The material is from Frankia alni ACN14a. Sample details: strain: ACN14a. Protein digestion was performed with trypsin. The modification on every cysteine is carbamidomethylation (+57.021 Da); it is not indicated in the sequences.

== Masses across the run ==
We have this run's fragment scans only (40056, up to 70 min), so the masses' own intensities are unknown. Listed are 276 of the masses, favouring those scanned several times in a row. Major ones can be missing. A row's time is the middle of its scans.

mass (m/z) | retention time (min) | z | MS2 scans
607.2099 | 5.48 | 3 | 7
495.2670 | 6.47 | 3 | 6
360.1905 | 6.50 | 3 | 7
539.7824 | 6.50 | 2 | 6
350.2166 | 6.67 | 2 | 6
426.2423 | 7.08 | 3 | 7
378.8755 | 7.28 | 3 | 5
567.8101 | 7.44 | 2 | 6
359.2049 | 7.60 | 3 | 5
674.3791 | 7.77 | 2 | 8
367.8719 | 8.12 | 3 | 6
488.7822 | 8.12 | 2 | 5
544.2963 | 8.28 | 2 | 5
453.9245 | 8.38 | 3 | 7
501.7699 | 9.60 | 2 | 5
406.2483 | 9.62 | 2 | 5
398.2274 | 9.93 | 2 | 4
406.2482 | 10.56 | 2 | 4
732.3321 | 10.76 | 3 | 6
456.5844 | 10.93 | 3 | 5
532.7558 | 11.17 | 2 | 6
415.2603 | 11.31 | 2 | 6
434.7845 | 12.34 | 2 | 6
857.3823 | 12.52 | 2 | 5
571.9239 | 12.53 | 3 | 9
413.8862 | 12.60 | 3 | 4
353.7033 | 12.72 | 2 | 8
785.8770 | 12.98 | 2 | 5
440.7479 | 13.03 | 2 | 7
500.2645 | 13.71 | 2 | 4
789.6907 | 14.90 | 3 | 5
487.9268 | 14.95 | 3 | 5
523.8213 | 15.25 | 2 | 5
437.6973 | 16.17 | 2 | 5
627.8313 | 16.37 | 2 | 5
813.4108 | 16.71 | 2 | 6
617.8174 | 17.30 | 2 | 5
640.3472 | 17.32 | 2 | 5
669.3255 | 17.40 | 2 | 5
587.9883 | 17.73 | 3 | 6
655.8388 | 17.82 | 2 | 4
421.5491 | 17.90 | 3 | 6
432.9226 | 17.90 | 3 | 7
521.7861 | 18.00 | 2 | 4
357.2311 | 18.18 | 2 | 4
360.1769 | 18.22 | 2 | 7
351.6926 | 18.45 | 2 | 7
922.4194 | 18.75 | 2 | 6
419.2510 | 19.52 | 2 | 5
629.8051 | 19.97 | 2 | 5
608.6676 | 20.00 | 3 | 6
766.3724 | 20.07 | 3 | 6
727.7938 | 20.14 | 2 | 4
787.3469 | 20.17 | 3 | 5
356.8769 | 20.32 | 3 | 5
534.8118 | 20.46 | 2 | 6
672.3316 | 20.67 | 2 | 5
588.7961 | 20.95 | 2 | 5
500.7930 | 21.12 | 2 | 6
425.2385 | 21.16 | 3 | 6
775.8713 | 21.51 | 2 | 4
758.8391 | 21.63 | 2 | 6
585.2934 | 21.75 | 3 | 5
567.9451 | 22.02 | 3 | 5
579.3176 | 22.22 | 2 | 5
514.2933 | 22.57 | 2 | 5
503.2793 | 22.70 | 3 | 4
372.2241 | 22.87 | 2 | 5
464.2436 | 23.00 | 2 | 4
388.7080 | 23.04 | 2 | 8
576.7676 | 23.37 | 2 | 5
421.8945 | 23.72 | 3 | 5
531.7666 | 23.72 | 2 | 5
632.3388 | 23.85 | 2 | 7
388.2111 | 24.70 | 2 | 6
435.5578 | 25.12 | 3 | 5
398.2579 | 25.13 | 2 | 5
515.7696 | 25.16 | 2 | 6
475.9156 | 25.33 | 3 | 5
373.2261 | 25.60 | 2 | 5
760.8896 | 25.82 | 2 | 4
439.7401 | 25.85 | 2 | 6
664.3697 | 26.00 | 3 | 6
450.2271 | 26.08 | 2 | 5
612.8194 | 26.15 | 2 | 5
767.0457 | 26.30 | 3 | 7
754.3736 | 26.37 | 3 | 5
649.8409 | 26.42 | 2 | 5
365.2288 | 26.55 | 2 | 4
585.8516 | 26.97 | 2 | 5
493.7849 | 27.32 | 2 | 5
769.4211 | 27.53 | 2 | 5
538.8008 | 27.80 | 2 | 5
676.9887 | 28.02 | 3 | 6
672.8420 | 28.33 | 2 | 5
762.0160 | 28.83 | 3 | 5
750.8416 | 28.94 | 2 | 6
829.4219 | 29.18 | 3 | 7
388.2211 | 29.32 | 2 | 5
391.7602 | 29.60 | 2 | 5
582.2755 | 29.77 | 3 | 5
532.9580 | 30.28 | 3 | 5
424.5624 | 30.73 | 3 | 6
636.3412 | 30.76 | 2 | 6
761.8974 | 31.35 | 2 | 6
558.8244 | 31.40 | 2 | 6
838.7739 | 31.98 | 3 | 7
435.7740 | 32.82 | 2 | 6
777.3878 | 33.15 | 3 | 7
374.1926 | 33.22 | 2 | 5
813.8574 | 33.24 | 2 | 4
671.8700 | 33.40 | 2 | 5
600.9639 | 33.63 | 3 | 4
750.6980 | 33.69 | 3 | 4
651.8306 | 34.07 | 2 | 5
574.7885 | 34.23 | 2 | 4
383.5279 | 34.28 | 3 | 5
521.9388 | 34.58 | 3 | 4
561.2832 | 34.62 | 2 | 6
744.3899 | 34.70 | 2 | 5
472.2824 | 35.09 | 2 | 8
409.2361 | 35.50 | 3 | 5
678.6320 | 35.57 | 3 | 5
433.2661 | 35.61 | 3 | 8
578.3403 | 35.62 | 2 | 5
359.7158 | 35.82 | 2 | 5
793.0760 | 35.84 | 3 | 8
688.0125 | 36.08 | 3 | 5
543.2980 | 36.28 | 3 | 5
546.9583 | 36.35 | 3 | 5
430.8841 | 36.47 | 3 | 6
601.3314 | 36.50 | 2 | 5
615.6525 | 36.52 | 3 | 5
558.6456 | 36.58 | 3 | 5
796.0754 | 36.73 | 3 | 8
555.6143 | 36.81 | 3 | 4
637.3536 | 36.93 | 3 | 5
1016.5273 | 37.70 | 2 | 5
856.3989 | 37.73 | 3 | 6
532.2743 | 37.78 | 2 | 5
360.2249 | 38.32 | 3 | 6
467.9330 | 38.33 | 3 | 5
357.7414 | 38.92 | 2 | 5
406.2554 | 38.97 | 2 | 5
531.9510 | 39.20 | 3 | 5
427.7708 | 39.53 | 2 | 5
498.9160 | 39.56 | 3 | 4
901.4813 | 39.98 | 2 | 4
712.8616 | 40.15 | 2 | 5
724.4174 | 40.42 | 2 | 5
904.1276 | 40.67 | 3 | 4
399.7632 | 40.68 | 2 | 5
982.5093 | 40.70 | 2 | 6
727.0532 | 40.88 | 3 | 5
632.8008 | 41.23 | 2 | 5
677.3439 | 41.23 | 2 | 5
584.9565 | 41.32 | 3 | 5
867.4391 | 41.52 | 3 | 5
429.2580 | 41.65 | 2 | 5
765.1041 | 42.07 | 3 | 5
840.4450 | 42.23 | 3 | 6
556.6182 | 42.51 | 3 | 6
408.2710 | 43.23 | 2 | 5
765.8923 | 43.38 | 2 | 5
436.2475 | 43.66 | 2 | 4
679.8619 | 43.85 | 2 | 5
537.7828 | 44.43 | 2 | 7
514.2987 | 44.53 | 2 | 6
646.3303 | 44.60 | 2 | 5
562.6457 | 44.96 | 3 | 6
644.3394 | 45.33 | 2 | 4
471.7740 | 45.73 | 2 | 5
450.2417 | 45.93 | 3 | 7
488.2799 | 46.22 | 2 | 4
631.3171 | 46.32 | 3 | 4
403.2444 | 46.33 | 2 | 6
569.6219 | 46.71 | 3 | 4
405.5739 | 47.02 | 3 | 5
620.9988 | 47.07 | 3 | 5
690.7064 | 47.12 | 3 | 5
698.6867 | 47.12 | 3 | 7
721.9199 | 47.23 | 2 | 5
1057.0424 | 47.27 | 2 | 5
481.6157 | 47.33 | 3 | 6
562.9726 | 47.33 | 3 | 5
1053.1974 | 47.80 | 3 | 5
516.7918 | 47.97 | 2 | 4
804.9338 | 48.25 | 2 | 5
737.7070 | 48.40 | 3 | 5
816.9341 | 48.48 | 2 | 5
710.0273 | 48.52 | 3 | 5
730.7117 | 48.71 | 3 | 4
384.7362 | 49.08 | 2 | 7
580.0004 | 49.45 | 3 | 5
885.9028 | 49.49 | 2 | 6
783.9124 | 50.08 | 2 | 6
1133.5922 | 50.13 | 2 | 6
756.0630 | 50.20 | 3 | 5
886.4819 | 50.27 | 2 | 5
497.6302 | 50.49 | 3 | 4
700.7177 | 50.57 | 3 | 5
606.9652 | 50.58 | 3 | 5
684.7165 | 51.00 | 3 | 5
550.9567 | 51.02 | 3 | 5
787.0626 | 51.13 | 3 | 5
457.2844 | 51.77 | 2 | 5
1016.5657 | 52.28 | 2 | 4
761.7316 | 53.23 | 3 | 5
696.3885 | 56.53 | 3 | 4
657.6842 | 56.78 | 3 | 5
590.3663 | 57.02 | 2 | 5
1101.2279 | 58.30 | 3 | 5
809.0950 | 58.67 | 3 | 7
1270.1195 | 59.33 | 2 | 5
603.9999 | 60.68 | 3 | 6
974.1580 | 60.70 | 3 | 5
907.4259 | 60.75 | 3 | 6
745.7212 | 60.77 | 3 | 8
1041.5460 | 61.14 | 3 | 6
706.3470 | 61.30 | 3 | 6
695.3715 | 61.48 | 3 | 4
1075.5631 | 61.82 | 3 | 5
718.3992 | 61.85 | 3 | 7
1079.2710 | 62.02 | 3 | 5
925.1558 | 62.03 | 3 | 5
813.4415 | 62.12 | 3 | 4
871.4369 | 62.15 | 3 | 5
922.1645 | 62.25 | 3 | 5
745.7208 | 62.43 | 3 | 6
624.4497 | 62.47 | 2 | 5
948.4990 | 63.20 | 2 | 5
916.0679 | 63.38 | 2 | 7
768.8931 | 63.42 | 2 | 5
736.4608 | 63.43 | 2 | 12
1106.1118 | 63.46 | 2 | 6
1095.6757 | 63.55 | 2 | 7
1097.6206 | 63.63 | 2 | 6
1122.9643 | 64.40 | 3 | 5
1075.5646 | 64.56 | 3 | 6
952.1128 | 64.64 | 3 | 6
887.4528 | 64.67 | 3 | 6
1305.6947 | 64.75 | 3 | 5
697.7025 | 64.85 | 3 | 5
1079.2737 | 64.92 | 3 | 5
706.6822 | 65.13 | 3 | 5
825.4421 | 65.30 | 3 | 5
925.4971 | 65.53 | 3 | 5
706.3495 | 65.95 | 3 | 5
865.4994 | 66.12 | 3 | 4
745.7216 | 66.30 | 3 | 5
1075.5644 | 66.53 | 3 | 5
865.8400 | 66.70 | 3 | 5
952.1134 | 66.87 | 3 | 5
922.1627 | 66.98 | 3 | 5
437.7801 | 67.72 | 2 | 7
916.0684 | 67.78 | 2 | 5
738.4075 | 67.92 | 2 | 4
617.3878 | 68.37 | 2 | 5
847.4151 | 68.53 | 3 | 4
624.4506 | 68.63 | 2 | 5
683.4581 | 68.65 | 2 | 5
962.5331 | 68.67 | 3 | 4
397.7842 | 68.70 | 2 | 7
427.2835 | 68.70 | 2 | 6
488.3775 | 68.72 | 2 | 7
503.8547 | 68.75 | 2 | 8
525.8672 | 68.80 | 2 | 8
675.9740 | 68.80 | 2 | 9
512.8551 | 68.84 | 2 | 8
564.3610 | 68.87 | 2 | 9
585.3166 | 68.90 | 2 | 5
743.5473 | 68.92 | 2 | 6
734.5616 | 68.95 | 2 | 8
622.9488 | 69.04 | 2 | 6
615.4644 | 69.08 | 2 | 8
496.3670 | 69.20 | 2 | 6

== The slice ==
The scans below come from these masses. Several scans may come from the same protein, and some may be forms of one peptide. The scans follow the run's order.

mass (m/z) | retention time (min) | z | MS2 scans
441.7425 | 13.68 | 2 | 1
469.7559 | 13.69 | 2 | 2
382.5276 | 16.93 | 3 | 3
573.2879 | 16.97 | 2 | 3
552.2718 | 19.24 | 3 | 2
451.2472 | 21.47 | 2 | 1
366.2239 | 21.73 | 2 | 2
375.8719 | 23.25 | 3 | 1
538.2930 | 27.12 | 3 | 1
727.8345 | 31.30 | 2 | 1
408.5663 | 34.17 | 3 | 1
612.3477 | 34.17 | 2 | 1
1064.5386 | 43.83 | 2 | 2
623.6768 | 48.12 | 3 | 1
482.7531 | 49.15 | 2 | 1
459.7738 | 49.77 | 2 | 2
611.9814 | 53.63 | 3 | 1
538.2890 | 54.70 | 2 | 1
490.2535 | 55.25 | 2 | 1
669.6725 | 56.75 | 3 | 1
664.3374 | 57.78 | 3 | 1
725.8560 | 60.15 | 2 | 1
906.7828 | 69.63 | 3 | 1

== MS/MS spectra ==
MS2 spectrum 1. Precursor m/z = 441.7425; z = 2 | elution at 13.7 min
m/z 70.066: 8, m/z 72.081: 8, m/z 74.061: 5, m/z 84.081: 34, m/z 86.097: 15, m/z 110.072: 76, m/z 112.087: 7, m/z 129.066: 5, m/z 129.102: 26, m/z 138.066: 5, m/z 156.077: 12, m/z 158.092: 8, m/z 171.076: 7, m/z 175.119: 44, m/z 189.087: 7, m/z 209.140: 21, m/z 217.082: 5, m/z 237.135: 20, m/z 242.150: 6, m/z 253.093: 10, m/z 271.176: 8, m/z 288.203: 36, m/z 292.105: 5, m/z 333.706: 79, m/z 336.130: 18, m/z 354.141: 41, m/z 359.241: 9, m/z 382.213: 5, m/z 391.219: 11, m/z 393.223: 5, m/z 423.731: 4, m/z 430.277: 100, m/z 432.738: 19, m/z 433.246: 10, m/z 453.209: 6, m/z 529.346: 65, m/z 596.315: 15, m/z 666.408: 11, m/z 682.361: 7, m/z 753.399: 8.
Assigned peaks: Imm-V 72.081, a1 74.061, Imm-L/I 86.097, Imm-H 110.072, Imm-R-NH3 112.087, y1-NH3 158.092, y1 175.119, a2 189.087, int HV-CO 209.140, b2 217.082, int HV 237.135, int VAA 242.150, int DH 253.093, y2-NH3 271.176, y2 288.203, y6 2+ 333.706, b3-H2O 336.130, b3 354.141, y3 359.241, y7-H2O 2+ 382.213, y7 2+ 391.219, y4 430.277, p-H2O 2+ 432.738, b4 453.209, y5 529.346, y6 666.408
Proposed sequence: TDHVAALR
Chance of being right: 99%
From: NAD dependent epimerase/dehydratase family (FRAAL5153, Q0RFF2)

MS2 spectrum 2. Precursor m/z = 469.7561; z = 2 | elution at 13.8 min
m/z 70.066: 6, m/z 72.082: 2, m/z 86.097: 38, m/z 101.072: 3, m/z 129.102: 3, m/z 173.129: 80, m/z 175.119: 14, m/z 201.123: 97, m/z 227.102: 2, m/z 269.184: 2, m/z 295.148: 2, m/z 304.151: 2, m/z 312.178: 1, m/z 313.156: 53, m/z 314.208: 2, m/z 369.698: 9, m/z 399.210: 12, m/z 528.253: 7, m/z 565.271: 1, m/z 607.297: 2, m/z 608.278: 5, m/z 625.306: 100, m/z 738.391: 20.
Assigned peaks: Imm-P 70.066, Imm-V 72.082, Imm-L/I 86.097, a2 173.129, y1 175.119, b2 201.123, int PE 227.102, y2-NH3 295.148, y5-H2O 2+ 304.151, y2 312.178, y5 2+ 313.156, b3 314.208, y6 2+ 369.698, y3 399.210, y4 528.253, y5-H2O 607.297, y5-NH3 608.278, y5 625.306, y6 738.391
Proposed sequence: TVIPESHR
Chance of being right: 99%
From: Pyridoxamine 5'-phosphate oxidase N-terminal domain-containing protein (FRAAL1619, Q0RQA2)

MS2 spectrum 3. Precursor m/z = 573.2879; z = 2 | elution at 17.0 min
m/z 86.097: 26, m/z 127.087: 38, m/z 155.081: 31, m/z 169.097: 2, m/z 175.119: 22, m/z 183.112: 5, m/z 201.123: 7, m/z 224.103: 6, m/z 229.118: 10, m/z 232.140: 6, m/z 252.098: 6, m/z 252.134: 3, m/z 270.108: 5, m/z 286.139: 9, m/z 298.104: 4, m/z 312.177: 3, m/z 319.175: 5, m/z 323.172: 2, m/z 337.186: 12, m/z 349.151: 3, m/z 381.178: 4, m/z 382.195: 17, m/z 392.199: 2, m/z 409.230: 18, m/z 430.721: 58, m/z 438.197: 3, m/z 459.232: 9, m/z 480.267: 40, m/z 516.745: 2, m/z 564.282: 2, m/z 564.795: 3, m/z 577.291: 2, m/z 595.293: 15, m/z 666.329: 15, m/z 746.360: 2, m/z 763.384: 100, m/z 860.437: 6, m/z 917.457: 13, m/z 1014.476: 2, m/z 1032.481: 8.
Assigned peaks: Imm-L/I 86.097, int GP-CO 127.087, int GP 155.081, int PA 169.097, y1 175.119, a2 201.123, b2 229.118, int GPP 252.134, int DGP 270.108, b3 286.139, y2 312.177, int GPPA 323.172, int PPAD 381.178, y7 2+ 382.195, y3-NH3 392.199, y3 409.230, y8 2+ 430.721, y9 2+ 459.232, y4 480.267, y10 2+ 516.745, p-H2O 2+ 564.282, y5 595.293, y6 666.329, y7-NH3 746.360, y7 763.384, y8 860.437, y9 917.457, y10-H2O 1014.476, y10 1032.481
Proposed sequence: LDGPPADAPHR
Chance of being right: 99%
From: Pyridoxamine 5'-phosphate oxidase N-terminal domain-containing protein (FRAAL1619, Q0RQA2)

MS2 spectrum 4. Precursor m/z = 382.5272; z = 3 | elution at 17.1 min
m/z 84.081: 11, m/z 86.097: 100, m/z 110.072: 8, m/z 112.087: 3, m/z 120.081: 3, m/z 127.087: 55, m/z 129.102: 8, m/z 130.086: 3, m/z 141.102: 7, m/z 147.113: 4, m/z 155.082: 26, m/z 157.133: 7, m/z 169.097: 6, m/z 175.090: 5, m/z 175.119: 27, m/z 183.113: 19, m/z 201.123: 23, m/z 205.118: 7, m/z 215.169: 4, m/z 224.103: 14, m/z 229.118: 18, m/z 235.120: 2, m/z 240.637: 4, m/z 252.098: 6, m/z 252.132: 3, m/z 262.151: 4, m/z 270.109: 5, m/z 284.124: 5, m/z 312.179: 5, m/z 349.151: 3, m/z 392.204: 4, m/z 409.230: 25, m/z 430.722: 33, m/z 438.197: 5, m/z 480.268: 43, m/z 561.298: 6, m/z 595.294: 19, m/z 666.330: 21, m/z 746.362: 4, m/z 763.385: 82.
The same neutral mass as scan 3, at another charge and at about the same time. Recurring here: that scan's y1, y2, y3, y4, y5, y6, y7 and y8 2+.
Assigned peaks: Imm-L/I 86.097, Imm-H 110.072, Imm-R-NH3 112.087, int GP-CO 127.087, int PA-CO 141.102, int GP 155.082, int PA 169.097, y1 175.119, a2 201.123, y3 2+ 205.118, b2 229.118, int PH 235.120, y4 2+ 240.637, int GPP 252.132, int DGP 270.109, int PAD 284.124, y2 312.179, y3-NH3 392.204, y3 409.230, y8 2+ 430.722, y4 480.268, y5 595.294, y6 666.330, y7-NH3 746.362, y7 763.385
Proposed sequence: LDGPPADAPHR
Chance of being right: 99%
From: Pyridoxamine 5'-phosphate oxidase N-terminal domain-containing protein (FRAAL1619, Q0RQA2)

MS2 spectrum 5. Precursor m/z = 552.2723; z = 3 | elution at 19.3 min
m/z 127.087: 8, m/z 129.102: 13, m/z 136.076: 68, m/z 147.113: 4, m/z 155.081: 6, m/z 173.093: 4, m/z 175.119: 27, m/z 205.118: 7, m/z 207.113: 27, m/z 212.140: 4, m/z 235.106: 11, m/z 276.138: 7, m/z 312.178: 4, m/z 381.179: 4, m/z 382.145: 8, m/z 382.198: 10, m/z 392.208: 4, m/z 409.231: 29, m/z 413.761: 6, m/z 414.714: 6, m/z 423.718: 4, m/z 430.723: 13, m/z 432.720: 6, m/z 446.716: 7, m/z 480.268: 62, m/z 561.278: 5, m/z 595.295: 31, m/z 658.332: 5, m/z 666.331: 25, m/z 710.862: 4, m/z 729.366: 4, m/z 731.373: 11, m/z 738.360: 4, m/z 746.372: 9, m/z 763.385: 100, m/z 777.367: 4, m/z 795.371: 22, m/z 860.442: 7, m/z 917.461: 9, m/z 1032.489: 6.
Relative to scan 3, this peptide measures about 509.23 Da heavier. The peaks in common include that scan's y5, y6, y7, y7 2+, y8, y8 2+, y9 and y10. Shifted by that mass: that scan's b3 to 795.371 (b7 here).
Assigned peaks: int GP-CO 127.087, Imm-Y 136.076, int GP 155.081, y1 175.119, y3 2+ 205.118, a2 207.113, b2 235.106, int M[+15.9949]K 276.138, y2 312.178, int PPAD 381.179, b3 382.145, y7 2+ 382.198, y3-NH3 392.208, y3 409.231, y8 2+ 430.723, b8 2+ 446.716, y4 480.268, y5 595.295, y6 666.331, y13 2+ 710.862, b7-CH4SO 731.373, y14 2+ 746.372, y7 763.385, b7-H2O 777.367, b7 795.371, y8 860.442, y9 917.461, y10 1032.489
Proposed sequence: YAM[+15.9949]KLDGPPADAPHR
Chance of being right: 99%
From: Pyridoxamine 5'-phosphate oxidase N-terminal domain-containing protein (FRAAL1619, Q0RQA2)

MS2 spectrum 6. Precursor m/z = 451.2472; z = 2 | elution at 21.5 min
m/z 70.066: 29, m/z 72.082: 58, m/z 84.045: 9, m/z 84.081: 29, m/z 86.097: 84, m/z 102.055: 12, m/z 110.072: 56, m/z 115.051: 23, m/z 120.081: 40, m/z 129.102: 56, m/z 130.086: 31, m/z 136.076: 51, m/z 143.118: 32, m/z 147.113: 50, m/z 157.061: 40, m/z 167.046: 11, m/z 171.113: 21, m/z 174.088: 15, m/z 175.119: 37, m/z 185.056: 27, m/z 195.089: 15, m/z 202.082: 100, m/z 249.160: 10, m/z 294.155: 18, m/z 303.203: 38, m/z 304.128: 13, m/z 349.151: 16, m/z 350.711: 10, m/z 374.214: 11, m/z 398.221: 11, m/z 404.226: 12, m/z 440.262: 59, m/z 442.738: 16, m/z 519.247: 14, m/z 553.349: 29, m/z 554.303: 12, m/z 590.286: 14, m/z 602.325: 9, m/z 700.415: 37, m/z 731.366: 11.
Assigned peaks: Imm-V 72.082, Imm-K-NH3 84.081, Imm-L/I 86.097, Imm-H 110.072, Imm-F 120.081, y1-H2O 129.102, y1-NH3 130.086, y1 147.113, a2 174.088, b2-NH3 185.056, int HG 195.089, b2 202.082, int HGV 294.155, y3 303.203, b3 349.151, y6 2+ 350.711, int FLH 398.221, y4 440.262, p-NH3 2+ 442.738, y5 553.349, y6 700.415
Proposed sequence: SNFLHGVK
Chance of being right: 99%
From: Cytochrome P450 (FRAAL5275, Q0RF43)

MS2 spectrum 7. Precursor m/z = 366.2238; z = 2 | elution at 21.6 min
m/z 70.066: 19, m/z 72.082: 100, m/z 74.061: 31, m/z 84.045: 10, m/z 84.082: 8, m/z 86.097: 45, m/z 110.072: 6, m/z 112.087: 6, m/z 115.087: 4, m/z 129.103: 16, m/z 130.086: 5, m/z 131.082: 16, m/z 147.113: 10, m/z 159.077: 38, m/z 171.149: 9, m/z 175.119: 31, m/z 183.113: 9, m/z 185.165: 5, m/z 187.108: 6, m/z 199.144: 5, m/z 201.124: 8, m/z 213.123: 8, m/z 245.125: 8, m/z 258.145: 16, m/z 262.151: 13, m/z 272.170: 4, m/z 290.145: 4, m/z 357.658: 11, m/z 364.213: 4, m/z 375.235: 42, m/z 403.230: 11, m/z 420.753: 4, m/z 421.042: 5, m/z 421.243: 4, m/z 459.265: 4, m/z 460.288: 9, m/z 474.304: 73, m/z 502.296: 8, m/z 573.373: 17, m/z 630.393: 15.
Assigned peaks: Imm-V 72.082, a1 74.061, Imm-L/I 86.097, Imm-R-NH3 112.087, a2 131.082, b2 159.077, int VV-CO 171.149, y1 175.119, int LS-H2O 183.113, int VV 199.144, int LS 201.124, y2-NH3 245.125, b3 258.145, y2 262.151, y3 375.235, y4 474.304, y5 573.373, y6 630.393
Proposed sequence: TGVVLSR
Chance of being right: 99%
From: NAD dependent epimerase/dehydratase family (FRAAL5153, Q0RFF2)

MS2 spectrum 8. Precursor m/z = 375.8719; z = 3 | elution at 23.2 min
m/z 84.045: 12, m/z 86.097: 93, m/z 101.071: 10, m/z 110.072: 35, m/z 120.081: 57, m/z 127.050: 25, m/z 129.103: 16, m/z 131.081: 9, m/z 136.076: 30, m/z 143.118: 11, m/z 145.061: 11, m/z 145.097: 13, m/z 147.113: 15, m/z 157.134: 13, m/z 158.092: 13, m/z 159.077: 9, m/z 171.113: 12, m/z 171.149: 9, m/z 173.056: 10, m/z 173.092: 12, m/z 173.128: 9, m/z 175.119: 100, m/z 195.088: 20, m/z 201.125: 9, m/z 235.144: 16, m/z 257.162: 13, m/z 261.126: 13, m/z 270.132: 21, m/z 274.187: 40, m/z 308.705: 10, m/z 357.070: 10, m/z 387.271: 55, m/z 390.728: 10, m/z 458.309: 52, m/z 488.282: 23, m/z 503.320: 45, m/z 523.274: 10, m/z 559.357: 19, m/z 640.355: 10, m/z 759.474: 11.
Assigned peaks: Imm-L/I 86.097, Imm-H 110.072, a2 145.061, int TA-CO 145.097, y1-NH3 158.092, b2 173.056, int TA 173.092, int TV-CO 173.128, y1 175.119, int GH 195.088, int TV 201.125, y2-NH3 257.162, y2 274.187, y3 387.271, y4 458.309, y5 559.357, y7 759.474
Proposed sequence: GDGHTVTALVR
Chance of being right: 99%
From: NAD dependent epimerase/dehydratase family (FRAAL5153, Q0RFF2)

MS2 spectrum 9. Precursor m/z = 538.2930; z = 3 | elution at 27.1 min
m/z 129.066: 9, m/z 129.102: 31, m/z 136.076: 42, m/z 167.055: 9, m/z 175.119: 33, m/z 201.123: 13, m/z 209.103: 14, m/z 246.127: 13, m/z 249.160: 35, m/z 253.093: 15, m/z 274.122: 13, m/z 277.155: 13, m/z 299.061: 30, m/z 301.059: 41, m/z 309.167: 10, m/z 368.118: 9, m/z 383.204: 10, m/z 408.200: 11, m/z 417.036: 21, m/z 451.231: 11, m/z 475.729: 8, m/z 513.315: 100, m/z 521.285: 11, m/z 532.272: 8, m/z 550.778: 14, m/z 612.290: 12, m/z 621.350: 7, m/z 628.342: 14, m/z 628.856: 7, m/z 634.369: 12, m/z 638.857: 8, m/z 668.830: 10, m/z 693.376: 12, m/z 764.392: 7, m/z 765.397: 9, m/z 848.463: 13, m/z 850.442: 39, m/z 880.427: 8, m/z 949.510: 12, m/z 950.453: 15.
Assigned peaks: b2 129.066, y1 175.119, int DHD 368.118, y7 2+ 383.204, b5 408.200, y5 513.315, b6 521.285, b11 2+ 550.778, y6 628.342, b7 634.369, y12 2+ 638.857, y7 765.397, b9 848.463, y8 880.427
Proposed sequence: GAAHALLVDHDPAAVR
Chance of being right: 90%
From: RNA methylase putative putative SAM-dependent methyltransferase domain (FRAAL5810, Q0RDM6)

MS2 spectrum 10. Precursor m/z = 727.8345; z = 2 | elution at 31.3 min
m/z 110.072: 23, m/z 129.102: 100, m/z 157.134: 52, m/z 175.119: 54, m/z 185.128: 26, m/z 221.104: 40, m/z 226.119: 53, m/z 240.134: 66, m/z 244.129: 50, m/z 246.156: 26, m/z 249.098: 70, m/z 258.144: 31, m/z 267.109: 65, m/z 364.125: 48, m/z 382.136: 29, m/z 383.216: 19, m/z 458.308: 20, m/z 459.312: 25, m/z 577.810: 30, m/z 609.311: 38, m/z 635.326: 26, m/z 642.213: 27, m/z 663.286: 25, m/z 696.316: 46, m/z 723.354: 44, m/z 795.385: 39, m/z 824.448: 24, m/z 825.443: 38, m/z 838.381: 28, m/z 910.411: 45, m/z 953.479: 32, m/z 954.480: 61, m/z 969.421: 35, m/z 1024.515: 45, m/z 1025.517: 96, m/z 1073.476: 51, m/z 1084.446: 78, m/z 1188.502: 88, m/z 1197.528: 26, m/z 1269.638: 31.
Assigned peaks: Imm-H 110.072, y1 175.119, b3-H2O 240.134, y2 246.156, b3 258.144, y3 383.216, y5 609.311, y6 723.354, y7 838.381, y8 969.421, y9 1084.446, y10 1197.528
Proposed sequence: GSIIDMDNPEHAR
Chance of being right: 90%
From: Cytochrome P450 (FRAAL5275, Q0RF43)
Probably co-isolated: EHDYDVTMMSAR (2+, m/z 727.81): b2 267.109, b3 382.136, y6 696.316, y7 795.385, y8 910.411, y9 1073.476, y10 1188.502

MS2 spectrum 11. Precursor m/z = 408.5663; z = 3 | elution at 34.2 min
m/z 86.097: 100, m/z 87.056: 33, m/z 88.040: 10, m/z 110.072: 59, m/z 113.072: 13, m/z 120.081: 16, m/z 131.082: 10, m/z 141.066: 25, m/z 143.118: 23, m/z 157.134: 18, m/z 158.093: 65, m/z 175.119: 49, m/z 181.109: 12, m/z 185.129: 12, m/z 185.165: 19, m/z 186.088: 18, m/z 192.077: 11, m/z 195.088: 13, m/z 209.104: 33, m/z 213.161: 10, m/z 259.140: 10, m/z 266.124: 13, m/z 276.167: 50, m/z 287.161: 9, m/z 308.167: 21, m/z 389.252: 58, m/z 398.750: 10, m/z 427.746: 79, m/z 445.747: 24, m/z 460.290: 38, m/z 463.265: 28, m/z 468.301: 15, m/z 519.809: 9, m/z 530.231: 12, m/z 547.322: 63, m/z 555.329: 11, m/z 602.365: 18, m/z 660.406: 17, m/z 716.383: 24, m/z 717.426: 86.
Assigned peaks: Imm-L/I 86.097, a1 87.056, Imm-H 110.072, int AL-CO 157.134, a2 158.093, y1 175.119, int AH-CO 181.109, int AL 185.129, b2 186.088, int HG 195.088, int AH 209.104, y2-NH3 259.140, int AHG 266.124, y2 276.167, y3 389.252, y8 2+ 427.746, y4 460.290, y9 2+ 463.265, y10 2+ 519.809, y5 547.322, y11 2+ 555.329, y6 660.406, y7 717.426
Proposed sequence: NALAHGLSALTR
Chance of being right: 99%
From: Cytochrome P450 (FRAAL5275, Q0RF43)

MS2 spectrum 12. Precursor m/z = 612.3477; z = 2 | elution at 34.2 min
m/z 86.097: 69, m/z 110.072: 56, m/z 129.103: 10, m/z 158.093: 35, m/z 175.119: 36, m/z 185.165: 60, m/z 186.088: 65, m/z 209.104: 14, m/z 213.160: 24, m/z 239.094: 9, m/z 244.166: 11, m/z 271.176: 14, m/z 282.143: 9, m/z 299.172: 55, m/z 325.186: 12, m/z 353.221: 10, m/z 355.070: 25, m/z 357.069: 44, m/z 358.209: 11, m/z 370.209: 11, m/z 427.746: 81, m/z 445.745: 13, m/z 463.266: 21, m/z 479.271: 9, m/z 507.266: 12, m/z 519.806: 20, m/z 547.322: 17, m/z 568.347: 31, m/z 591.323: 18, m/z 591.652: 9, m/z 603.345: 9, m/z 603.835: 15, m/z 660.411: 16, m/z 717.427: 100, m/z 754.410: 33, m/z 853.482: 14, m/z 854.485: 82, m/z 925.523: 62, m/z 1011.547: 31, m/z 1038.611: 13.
The same neutral mass as scan 11, at another charge and at about the same time. Recurring here: that scan's b2, y1, y5, y6, y7, y8 2+, y9 2+ and y10 2+.
Assigned peaks: Imm-L/I 86.097, Imm-H 110.072, a2 158.093, y1 175.119, b2 186.088, int AH 209.104, a3 271.176, b3-NH3 282.143, b3 299.172, b4 370.209, y8 2+ 427.746, y9 2+ 463.266, a5 479.271, b5 507.266, y10 2+ 519.806, y5 547.322, p-H2O 2+ 603.345, p-NH3 2+ 603.835, y6 660.411, y7 717.427, y8 854.485, y9 925.523, y10 1038.611
Proposed sequence: NALAHGLSALTR
Chance of being right: 99%
From: Cytochrome P450 (FRAAL5275, Q0RF43)
Probably co-isolated: VLGTVGEPINPK (2+, m/z 612.35): b2 213.160, y2 244.166, y3 358.209, y5 568.347, y7 754.410, y8 853.482, y10 1011.547

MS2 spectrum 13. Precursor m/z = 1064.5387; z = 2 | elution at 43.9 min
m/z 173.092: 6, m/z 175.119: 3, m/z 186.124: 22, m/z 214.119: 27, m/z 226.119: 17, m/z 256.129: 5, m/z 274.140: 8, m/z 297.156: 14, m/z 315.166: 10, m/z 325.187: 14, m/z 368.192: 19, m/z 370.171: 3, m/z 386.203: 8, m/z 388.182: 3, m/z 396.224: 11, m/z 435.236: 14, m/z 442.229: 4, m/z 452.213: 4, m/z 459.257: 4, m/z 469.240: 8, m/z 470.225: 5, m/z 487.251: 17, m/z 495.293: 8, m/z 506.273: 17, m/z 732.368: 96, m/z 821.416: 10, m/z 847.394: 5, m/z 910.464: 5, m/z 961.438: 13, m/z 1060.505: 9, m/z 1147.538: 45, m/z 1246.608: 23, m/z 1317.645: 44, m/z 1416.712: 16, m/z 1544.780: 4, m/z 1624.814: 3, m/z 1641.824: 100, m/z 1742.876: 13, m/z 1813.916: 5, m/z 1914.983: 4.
Assigned peaks: int TA 173.092, y1 175.119, a2 186.124, b2 214.119, int PQ 226.119, int TAT-H2O 256.129, int TAT 274.140, b3-H2O 297.156, b3 315.166, int PQV 325.187, b4-H2O 368.192, b4 386.203, int PQVA 396.224, y3 435.236, a5 459.257, b5-H2O 469.240, b5-NH3 470.225, b5 487.251, int PQVAV 495.293, y4 506.273, y6 732.368, y15 2+ 821.416, y7 847.394, y8 961.438, y9 1060.505, y10 1147.538, y11 1246.608, y12 1317.645, y13 1416.712, y14 1544.780, y15 1641.824, y16 1742.876, y17 1813.916
Proposed sequence: NVTATPQVAVSVNDPEAPYR
Chance of being right: 99%
From: Pyridoxamine 5'-phosphate oxidase N-terminal domain-containing protein (FRAAL1619, Q0RQA2)

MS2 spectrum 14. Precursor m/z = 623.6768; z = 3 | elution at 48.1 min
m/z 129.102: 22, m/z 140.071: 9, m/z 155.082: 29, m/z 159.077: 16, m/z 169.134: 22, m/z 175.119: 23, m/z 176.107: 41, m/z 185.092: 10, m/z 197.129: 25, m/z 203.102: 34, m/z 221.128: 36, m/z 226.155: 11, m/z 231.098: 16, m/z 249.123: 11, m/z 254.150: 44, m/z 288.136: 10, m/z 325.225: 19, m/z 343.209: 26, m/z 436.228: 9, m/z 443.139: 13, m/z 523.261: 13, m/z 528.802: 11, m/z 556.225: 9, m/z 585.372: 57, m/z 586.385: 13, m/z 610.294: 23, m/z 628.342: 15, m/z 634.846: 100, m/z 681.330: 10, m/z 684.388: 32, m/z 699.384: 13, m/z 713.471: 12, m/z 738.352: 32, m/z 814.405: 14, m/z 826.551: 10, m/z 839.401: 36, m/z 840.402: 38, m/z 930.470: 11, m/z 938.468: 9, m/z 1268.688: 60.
Assigned peaks: y1 175.119, a2 221.128, b2 249.123, int GPV 254.150, b3-H2O 288.136, int KPV 325.225, int PDDD 443.139, y9 2+ 528.802, int PDDDL 556.225, y5 585.372, y11 2+ 634.846, y12 2+ 684.388, y6 713.471, y7 826.551, y11 1268.688
Proposed sequence: FTGPVVPDDDLKPVLTR
Chance of being right: 99%
From: Thiol:disulfide interchange protein helX (Cytochrome c biogenesis protein helX) (FRAAL1001, Q0RRZ9)

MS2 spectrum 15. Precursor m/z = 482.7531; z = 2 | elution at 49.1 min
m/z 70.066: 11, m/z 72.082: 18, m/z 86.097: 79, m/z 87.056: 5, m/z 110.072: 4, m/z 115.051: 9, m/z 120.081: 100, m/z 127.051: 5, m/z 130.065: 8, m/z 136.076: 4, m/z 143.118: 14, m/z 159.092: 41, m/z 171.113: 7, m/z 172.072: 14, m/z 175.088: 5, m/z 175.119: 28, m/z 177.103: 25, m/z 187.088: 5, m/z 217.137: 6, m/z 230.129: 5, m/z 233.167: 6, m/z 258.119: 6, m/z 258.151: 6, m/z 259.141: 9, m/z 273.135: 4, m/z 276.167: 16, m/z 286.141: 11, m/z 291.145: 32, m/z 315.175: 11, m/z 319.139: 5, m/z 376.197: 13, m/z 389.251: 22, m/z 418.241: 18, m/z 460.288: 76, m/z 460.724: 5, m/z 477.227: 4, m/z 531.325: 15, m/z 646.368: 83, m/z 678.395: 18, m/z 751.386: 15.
Assigned peaks: Imm-L/I 86.097, a2 87.056, b2 115.051, Imm-F 120.081, Imm-W 159.092, b3 172.072, y1 175.119, y2-NH3 259.141, y2 276.167, a4 291.145, y5-NH3 2+ 315.175, b4 319.139, y3 389.251, y4 460.288, y5 646.368
Proposed sequence: GGGFWALTR
Chance of being right: 99%
From: Cytochrome P450 (FRAAL5275, Q0RF43)
Probably co-isolated: DGLFLAATR (2+, m/z 482.27): b3 286.141, y4 418.241, y5 531.325, y6 678.395

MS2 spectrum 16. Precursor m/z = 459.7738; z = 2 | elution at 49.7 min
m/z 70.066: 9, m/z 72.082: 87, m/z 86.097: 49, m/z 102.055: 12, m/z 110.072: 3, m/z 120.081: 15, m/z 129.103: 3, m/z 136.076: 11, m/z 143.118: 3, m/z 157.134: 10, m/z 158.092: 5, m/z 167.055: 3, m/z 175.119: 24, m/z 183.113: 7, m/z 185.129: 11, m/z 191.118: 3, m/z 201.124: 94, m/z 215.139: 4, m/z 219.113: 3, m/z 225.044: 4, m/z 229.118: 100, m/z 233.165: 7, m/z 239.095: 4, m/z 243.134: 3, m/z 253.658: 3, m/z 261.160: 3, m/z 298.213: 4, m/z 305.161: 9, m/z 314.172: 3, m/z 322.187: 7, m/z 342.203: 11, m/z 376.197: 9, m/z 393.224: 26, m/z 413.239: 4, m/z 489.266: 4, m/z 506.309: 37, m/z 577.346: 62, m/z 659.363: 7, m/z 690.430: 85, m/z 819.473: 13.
Assigned peaks: Imm-V 72.082, Imm-L/I 86.097, Imm-E 102.055, Imm-F 120.081, int LA-CO 157.134, y1-NH3 158.092, y1 175.119, int LA 185.129, int AF-CO 191.118, a2 201.124, int EL-CO 215.139, int AF 219.113, b2 229.118, int EL 243.134, y4 2+ 253.658, int LAI 298.213, y2-NH3 305.161, int ELA 314.172, y2 322.187, b3 342.203, y3-NH3 376.197, y3 393.224, b4 413.239, y4 506.309, y5 577.346, y6 690.430, y7 819.473
Proposed sequence: VELAIAFR
Chance of being right: 99%
From: Cytochrome P450 (FRAAL5275, Q0RF43)

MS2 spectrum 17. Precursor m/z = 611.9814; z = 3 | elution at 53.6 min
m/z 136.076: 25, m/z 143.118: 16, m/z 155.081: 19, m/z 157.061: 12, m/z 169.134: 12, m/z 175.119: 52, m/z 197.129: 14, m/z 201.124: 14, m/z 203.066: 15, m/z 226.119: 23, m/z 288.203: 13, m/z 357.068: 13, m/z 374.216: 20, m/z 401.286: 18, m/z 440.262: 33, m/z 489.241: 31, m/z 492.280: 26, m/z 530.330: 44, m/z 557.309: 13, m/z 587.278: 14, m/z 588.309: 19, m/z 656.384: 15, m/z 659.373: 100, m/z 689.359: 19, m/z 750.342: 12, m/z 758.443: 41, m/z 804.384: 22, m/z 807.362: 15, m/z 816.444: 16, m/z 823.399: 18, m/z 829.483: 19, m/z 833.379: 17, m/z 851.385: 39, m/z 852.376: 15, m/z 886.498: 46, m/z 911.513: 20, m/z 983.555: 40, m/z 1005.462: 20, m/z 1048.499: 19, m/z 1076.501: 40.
Assigned peaks: Imm-Y 136.076, int PG 155.081, y1 175.119, b2 203.066, int PGA 226.119, y2 288.203, y3 401.286, y9 2+ 492.280, y4 530.330, b5 587.278, y5 659.373, b6 750.342, y6 758.443, y14 2+ 816.444, a7 823.399, y7 829.483, b7-H2O 833.379, b7 851.385, y8 886.498, y9 983.555, b9 1005.462, b10 1076.501
Proposed sequence: SDLDRYTPGAVEELLR
Chance of being right: 99%
From: Cytochrome P450 (FRAAL5275, Q0RF43)

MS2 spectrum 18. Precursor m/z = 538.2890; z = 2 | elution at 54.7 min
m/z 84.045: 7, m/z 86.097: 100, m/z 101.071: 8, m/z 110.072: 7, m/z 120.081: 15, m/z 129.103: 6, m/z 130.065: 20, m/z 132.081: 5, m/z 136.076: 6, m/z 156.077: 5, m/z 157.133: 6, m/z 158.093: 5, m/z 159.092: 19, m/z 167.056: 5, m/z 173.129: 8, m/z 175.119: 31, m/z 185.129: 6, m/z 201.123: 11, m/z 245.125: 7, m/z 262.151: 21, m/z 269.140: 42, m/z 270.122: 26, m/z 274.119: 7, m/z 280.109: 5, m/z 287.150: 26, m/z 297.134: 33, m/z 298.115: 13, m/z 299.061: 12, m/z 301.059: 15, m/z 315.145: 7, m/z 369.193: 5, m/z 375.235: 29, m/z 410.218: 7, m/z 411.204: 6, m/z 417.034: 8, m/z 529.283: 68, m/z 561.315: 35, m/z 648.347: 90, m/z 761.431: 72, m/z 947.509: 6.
Assigned peaks: Imm-Q-NH3 84.045, Imm-L/I 86.097, a1 101.071, y1-NH3 158.093, Imm-W 159.092, int LS-CO 173.129, y1 175.119, int LS 201.123, y2-NH3 245.125, y2 262.151, int SW 274.119, a2 287.150, b2-H2O 297.134, b2-NH3 298.115, b2 315.145, y3 375.235, b3-H2O 410.218, b3-NH3 411.204, p-H2O 2+ 529.283, y4 561.315, y5 648.347, y6 761.431, y7 947.509
Proposed sequence: QWLSWISR
Chance of being right: 99%
From: NAD dependent epimerase/dehydratase family (FRAAL5153, Q0RFF2)

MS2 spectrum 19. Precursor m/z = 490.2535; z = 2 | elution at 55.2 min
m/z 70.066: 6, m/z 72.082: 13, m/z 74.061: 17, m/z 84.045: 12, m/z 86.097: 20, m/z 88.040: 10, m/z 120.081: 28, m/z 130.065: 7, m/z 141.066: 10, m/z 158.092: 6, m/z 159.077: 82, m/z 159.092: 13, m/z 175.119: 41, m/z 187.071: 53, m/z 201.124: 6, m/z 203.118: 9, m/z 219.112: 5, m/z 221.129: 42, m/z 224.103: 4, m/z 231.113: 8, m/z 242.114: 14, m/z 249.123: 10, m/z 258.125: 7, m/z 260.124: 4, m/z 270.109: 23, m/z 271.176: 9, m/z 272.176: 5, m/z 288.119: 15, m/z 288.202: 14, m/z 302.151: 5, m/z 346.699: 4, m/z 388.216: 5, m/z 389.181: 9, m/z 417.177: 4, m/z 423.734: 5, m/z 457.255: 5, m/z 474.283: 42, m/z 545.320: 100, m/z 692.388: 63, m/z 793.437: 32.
Assigned peaks: Imm-T 74.061, Imm-L/I 86.097, a1 88.040, Imm-F 120.081, y1-NH3 158.092, a2 159.077, Imm-W 159.092, y1 175.119, b2 187.071, int FA 219.112, int TF-CO 221.129, int TF-H2O 231.113, int TF 249.123, int AW 258.125, a3 260.124, b3-H2O 270.109, y2-NH3 271.176, b3 288.119, y2 288.202, y5 2+ 346.699, y6-H2O 2+ 388.216, b4-H2O 417.177, y7-H2O 2+ 423.734, y3-NH3 457.255, y3 474.283, y4 545.320, y5 692.388, y6 793.437
Proposed sequence: DATFAWLR
Chance of being right: 99%
From: Cytochrome P450 (FRAAL5275, Q0RF43)

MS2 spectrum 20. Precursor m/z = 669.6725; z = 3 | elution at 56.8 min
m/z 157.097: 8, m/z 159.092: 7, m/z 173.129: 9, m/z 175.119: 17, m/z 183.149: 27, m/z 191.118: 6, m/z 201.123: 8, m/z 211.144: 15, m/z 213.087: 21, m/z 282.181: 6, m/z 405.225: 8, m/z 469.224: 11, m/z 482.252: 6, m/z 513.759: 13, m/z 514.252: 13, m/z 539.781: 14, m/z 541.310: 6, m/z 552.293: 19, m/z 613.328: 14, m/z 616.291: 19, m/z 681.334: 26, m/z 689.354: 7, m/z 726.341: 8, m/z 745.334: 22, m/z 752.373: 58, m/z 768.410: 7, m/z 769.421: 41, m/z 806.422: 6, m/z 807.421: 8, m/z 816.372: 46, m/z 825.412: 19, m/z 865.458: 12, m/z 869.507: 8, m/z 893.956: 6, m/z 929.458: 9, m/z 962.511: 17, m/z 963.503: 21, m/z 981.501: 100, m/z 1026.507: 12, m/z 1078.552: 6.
Assigned peaks: b2 157.097, y1 175.119, int PL-CO 183.149, int PL 211.144, int DP 213.087, int PLA 282.181, y3-CH4SO 405.225, y3 469.224, b9-H2O 2+ 482.252, y8 2+ 513.759, b10 2+ 539.781, b5 541.310, y4-CH4SO 552.293, y4 616.291, y5-CH4SO 681.334, y5 745.334, y6-CH4SO 752.373, b7 769.421, y6 816.372, y7-CH4SO 865.458, y7 929.458, y8-CH4SO 962.511, b9 981.501, y8 1026.507, b10 1078.552
Proposed sequence: GVVERIDPDPLAEFFM[+15.9949]R
Chance of being right: 99%
From: Pyridoxamine 5'-phosphate oxidase N-terminal domain-containing protein (FRAAL1619, Q0RQA2)

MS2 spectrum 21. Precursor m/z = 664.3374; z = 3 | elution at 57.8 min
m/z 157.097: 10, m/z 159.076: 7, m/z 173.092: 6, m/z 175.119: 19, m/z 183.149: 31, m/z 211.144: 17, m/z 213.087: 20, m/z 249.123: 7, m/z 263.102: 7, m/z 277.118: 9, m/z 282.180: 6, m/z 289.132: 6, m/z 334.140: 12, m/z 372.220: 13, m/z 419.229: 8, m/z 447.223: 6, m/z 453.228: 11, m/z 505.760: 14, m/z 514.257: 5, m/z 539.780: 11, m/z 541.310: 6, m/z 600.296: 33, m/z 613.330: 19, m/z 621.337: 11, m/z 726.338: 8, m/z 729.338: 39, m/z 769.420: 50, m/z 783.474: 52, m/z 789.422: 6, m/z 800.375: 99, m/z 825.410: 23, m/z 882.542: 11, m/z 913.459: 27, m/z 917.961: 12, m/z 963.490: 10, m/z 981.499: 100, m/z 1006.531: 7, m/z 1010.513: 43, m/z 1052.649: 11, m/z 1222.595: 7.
Against scan 20, this peptide measures about 16.01 Da lighter. Recurring here: that scan's b2, b5, b7, b9, b10 2+ and y1. Shifted by that mass: scan 20's y3 to 453.228, y4 to 600.296, y5 to 729.338, y6 to 800.375, y7 to 913.459.
Assigned peaks: b2 157.097, y1 175.119, int PL-CO 183.149, int PL 211.144, int DP 213.087, int EF-CO 249.123, int EF 277.118, int PLA 282.180, y2-NH3 289.132, y3 453.228, y8 2+ 505.760, b10 2+ 539.780, b5 541.310, y4 600.296, y5 729.338, b7 769.420, y6 800.375, y7 913.459, y15 2+ 917.961, b9-H2O 963.490, b9 981.499, y8 1010.513, y10 1222.595
Proposed sequence: GVVERIDPDPLAEFFMR
Chance of being right: 99%
From: Pyridoxamine 5'-phosphate oxidase N-terminal domain-containing protein (FRAAL1619, Q0RQA2)

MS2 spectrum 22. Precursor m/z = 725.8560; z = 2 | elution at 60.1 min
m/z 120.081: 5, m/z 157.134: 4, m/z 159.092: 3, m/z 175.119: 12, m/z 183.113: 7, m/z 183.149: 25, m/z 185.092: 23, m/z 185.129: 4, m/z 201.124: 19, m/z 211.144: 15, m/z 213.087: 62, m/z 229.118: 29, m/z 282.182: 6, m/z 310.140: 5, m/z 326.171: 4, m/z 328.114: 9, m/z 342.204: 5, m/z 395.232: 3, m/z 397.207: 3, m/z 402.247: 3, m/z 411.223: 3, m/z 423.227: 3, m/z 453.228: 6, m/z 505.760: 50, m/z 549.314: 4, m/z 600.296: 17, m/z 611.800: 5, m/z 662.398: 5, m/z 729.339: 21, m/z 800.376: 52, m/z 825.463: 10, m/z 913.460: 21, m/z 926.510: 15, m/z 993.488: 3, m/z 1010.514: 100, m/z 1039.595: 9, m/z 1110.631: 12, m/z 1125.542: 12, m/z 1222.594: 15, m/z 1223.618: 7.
Against scan 21, the neutral mass is about 540.29 Da lighter. Recurring here: scan 21's y3, y4, y5, y6, y7, y8, y8 2+ and y10.
Assigned peaks: Imm-F 120.081, int LA-CO 157.134, y1 175.119, int PL-CO 183.149, int DP-CO 185.092, int LA 185.129, a2 201.124, int PL 211.144, int DP 213.087, b2 229.118, int PLA 282.182, int PDP 310.140, b3 326.171, int DPD 328.114, int DPLA 397.207, int PLAE 411.223, int PDPL 423.227, y3 453.228, y8 2+ 505.760, y4 600.296, y10 2+ 611.800, y5 729.339, y6 800.376, y7 913.460, y8-NH3 993.488, y8 1010.514, y9 1125.542, y10 1222.594
Proposed sequence: IDPDPLAEFFMR
Chance of being right: 99%
From: Pyridoxamine 5'-phosphate oxidase N-terminal domain-containing protein (FRAAL1619, Q0RQA2)

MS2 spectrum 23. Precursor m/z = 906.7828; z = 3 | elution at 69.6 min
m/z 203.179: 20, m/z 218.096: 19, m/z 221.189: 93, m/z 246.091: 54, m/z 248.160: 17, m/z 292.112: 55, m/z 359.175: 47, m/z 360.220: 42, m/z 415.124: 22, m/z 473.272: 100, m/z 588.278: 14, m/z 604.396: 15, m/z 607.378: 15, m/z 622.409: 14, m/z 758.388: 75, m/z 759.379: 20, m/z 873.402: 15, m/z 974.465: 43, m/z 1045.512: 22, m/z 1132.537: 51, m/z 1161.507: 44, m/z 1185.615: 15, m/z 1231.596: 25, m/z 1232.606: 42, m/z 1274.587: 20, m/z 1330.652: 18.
Assigned peaks: none made
Proposed sequence: unassigned
Seems to contain ions of: NMITGAAQMDGAILVVSATDGPMPQTK (3+, m/z 906.45): b2 246.091, y2 248.160, b3 359.175, y4 473.272, b6 588.278, y7 758.388, y9 974.465, y11 1132.537, b12 1161.507, y12 1231.596, b13 1274.587

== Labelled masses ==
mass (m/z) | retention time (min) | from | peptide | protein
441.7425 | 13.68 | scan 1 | TDHVAALR | NAD dependent epimerase/dehydratase family (Q0RFF2)
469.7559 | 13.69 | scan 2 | TVIPESHR | Pyridoxamine 5'-phosphate oxidase N-terminal domain-containing protein (Q0RQA2)
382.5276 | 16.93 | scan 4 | LDGPPADAPHR | Pyridoxamine 5'-phosphate oxidase N-terminal domain-containing protein (Q0RQA2)
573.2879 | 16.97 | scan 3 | LDGPPADAPHR | Pyridoxamine 5'-phosphate oxidase N-terminal domain-containing protein (Q0RQA2)
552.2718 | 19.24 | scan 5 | YAM[+15.9949]KLDGPPADAPHR | Pyridoxamine 5'-phosphate oxidase N-terminal domain-containing protein (Q0RQA2)
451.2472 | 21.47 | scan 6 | SNFLHGVK | Cytochrome P450 (Q0RF43)
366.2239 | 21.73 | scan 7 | TGVVLSR | NAD dependent epimerase/dehydratase family (Q0RFF2)
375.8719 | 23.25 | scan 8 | GDGHTVTALVR | NAD dependent epimerase/dehydratase family (Q0RFF2)
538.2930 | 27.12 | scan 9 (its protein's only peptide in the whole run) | GAAHALLVDHDPAAVR | RNA methylase putative putative SAM-dependent methyltransferase domain (Q0RDM6) (rests on one peptide)
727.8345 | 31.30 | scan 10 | GSIIDMDNPEHAR | Cytochrome P450 (Q0RF43)
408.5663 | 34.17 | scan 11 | NALAHGLSALTR | Cytochrome P450 (Q0RF43)
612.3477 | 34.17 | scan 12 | NALAHGLSALTR | Cytochrome P450 (Q0RF43)
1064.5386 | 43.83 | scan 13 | NVTATPQVAVSVNDPEAPYR | Pyridoxamine 5'-phosphate oxidase N-terminal domain-containing protein (Q0RQA2)
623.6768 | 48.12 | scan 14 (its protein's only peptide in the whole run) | FTGPVVPDDDLKPVLTR | Thiol:disulfide interchange protein helX (Cytochrome c biogenesis protein helX) (Q0RRZ9) (rests on one peptide)
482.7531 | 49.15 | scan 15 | GGGFWALTR | Cytochrome P450 (Q0RF43)
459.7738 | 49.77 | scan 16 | VELAIAFR | Cytochrome P450 (Q0RF43)
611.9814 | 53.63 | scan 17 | SDLDRYTPGAVEELLR | Cytochrome P450 (Q0RF43)
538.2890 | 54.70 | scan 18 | QWLSWISR | NAD dependent epimerase/dehydratase family (Q0RFF2)
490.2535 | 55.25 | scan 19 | DATFAWLR | Cytochrome P450 (Q0RF43)
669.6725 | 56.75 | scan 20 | GVVERIDPDPLAEFFM[+15.9949]R | Pyridoxamine 5'-phosphate oxidase N-terminal domain-containing protein (Q0RQA2)
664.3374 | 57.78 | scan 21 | GVVERIDPDPLAEFFMR | Pyridoxamine 5'-phosphate oxidase N-terminal domain-containing protein (Q0RQA2)
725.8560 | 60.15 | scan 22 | IDPDPLAEFFMR | Pyridoxamine 5'-phosphate oxidase N-terminal domain-containing protein (Q0RQA2)
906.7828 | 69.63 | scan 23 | unknown | -

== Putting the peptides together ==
- Scans 1, 7, 8 and 18: 4 peptides of NAD dependent epimerase/dehydratase family (FRAAL5153, Q0RFF2). These scans cover residues 25-35, 167-173 and 198-213 of its 306 residues.
- Scans 2, 3, 4, 5, 13, 20, 21 and 22: 6 peptides of Pyridoxamine 5'-phosphate oxidase N-terminal domain-containing protein (FRAAL1619, Q0RQA2). These scans cover residues 2-9, 56-75, 81-97 and 102-116 of its 129 residues.
- Scans 6, 10, 11, 12, 15, 16, 17 and 19: 7 peptides of Cytochrome P450 (FRAAL5275, Q0RF43). These scans cover residues 26-33, 52-60, 94-106, 262-273, 283-298, 376-383 and 403-410 of its 423 residues.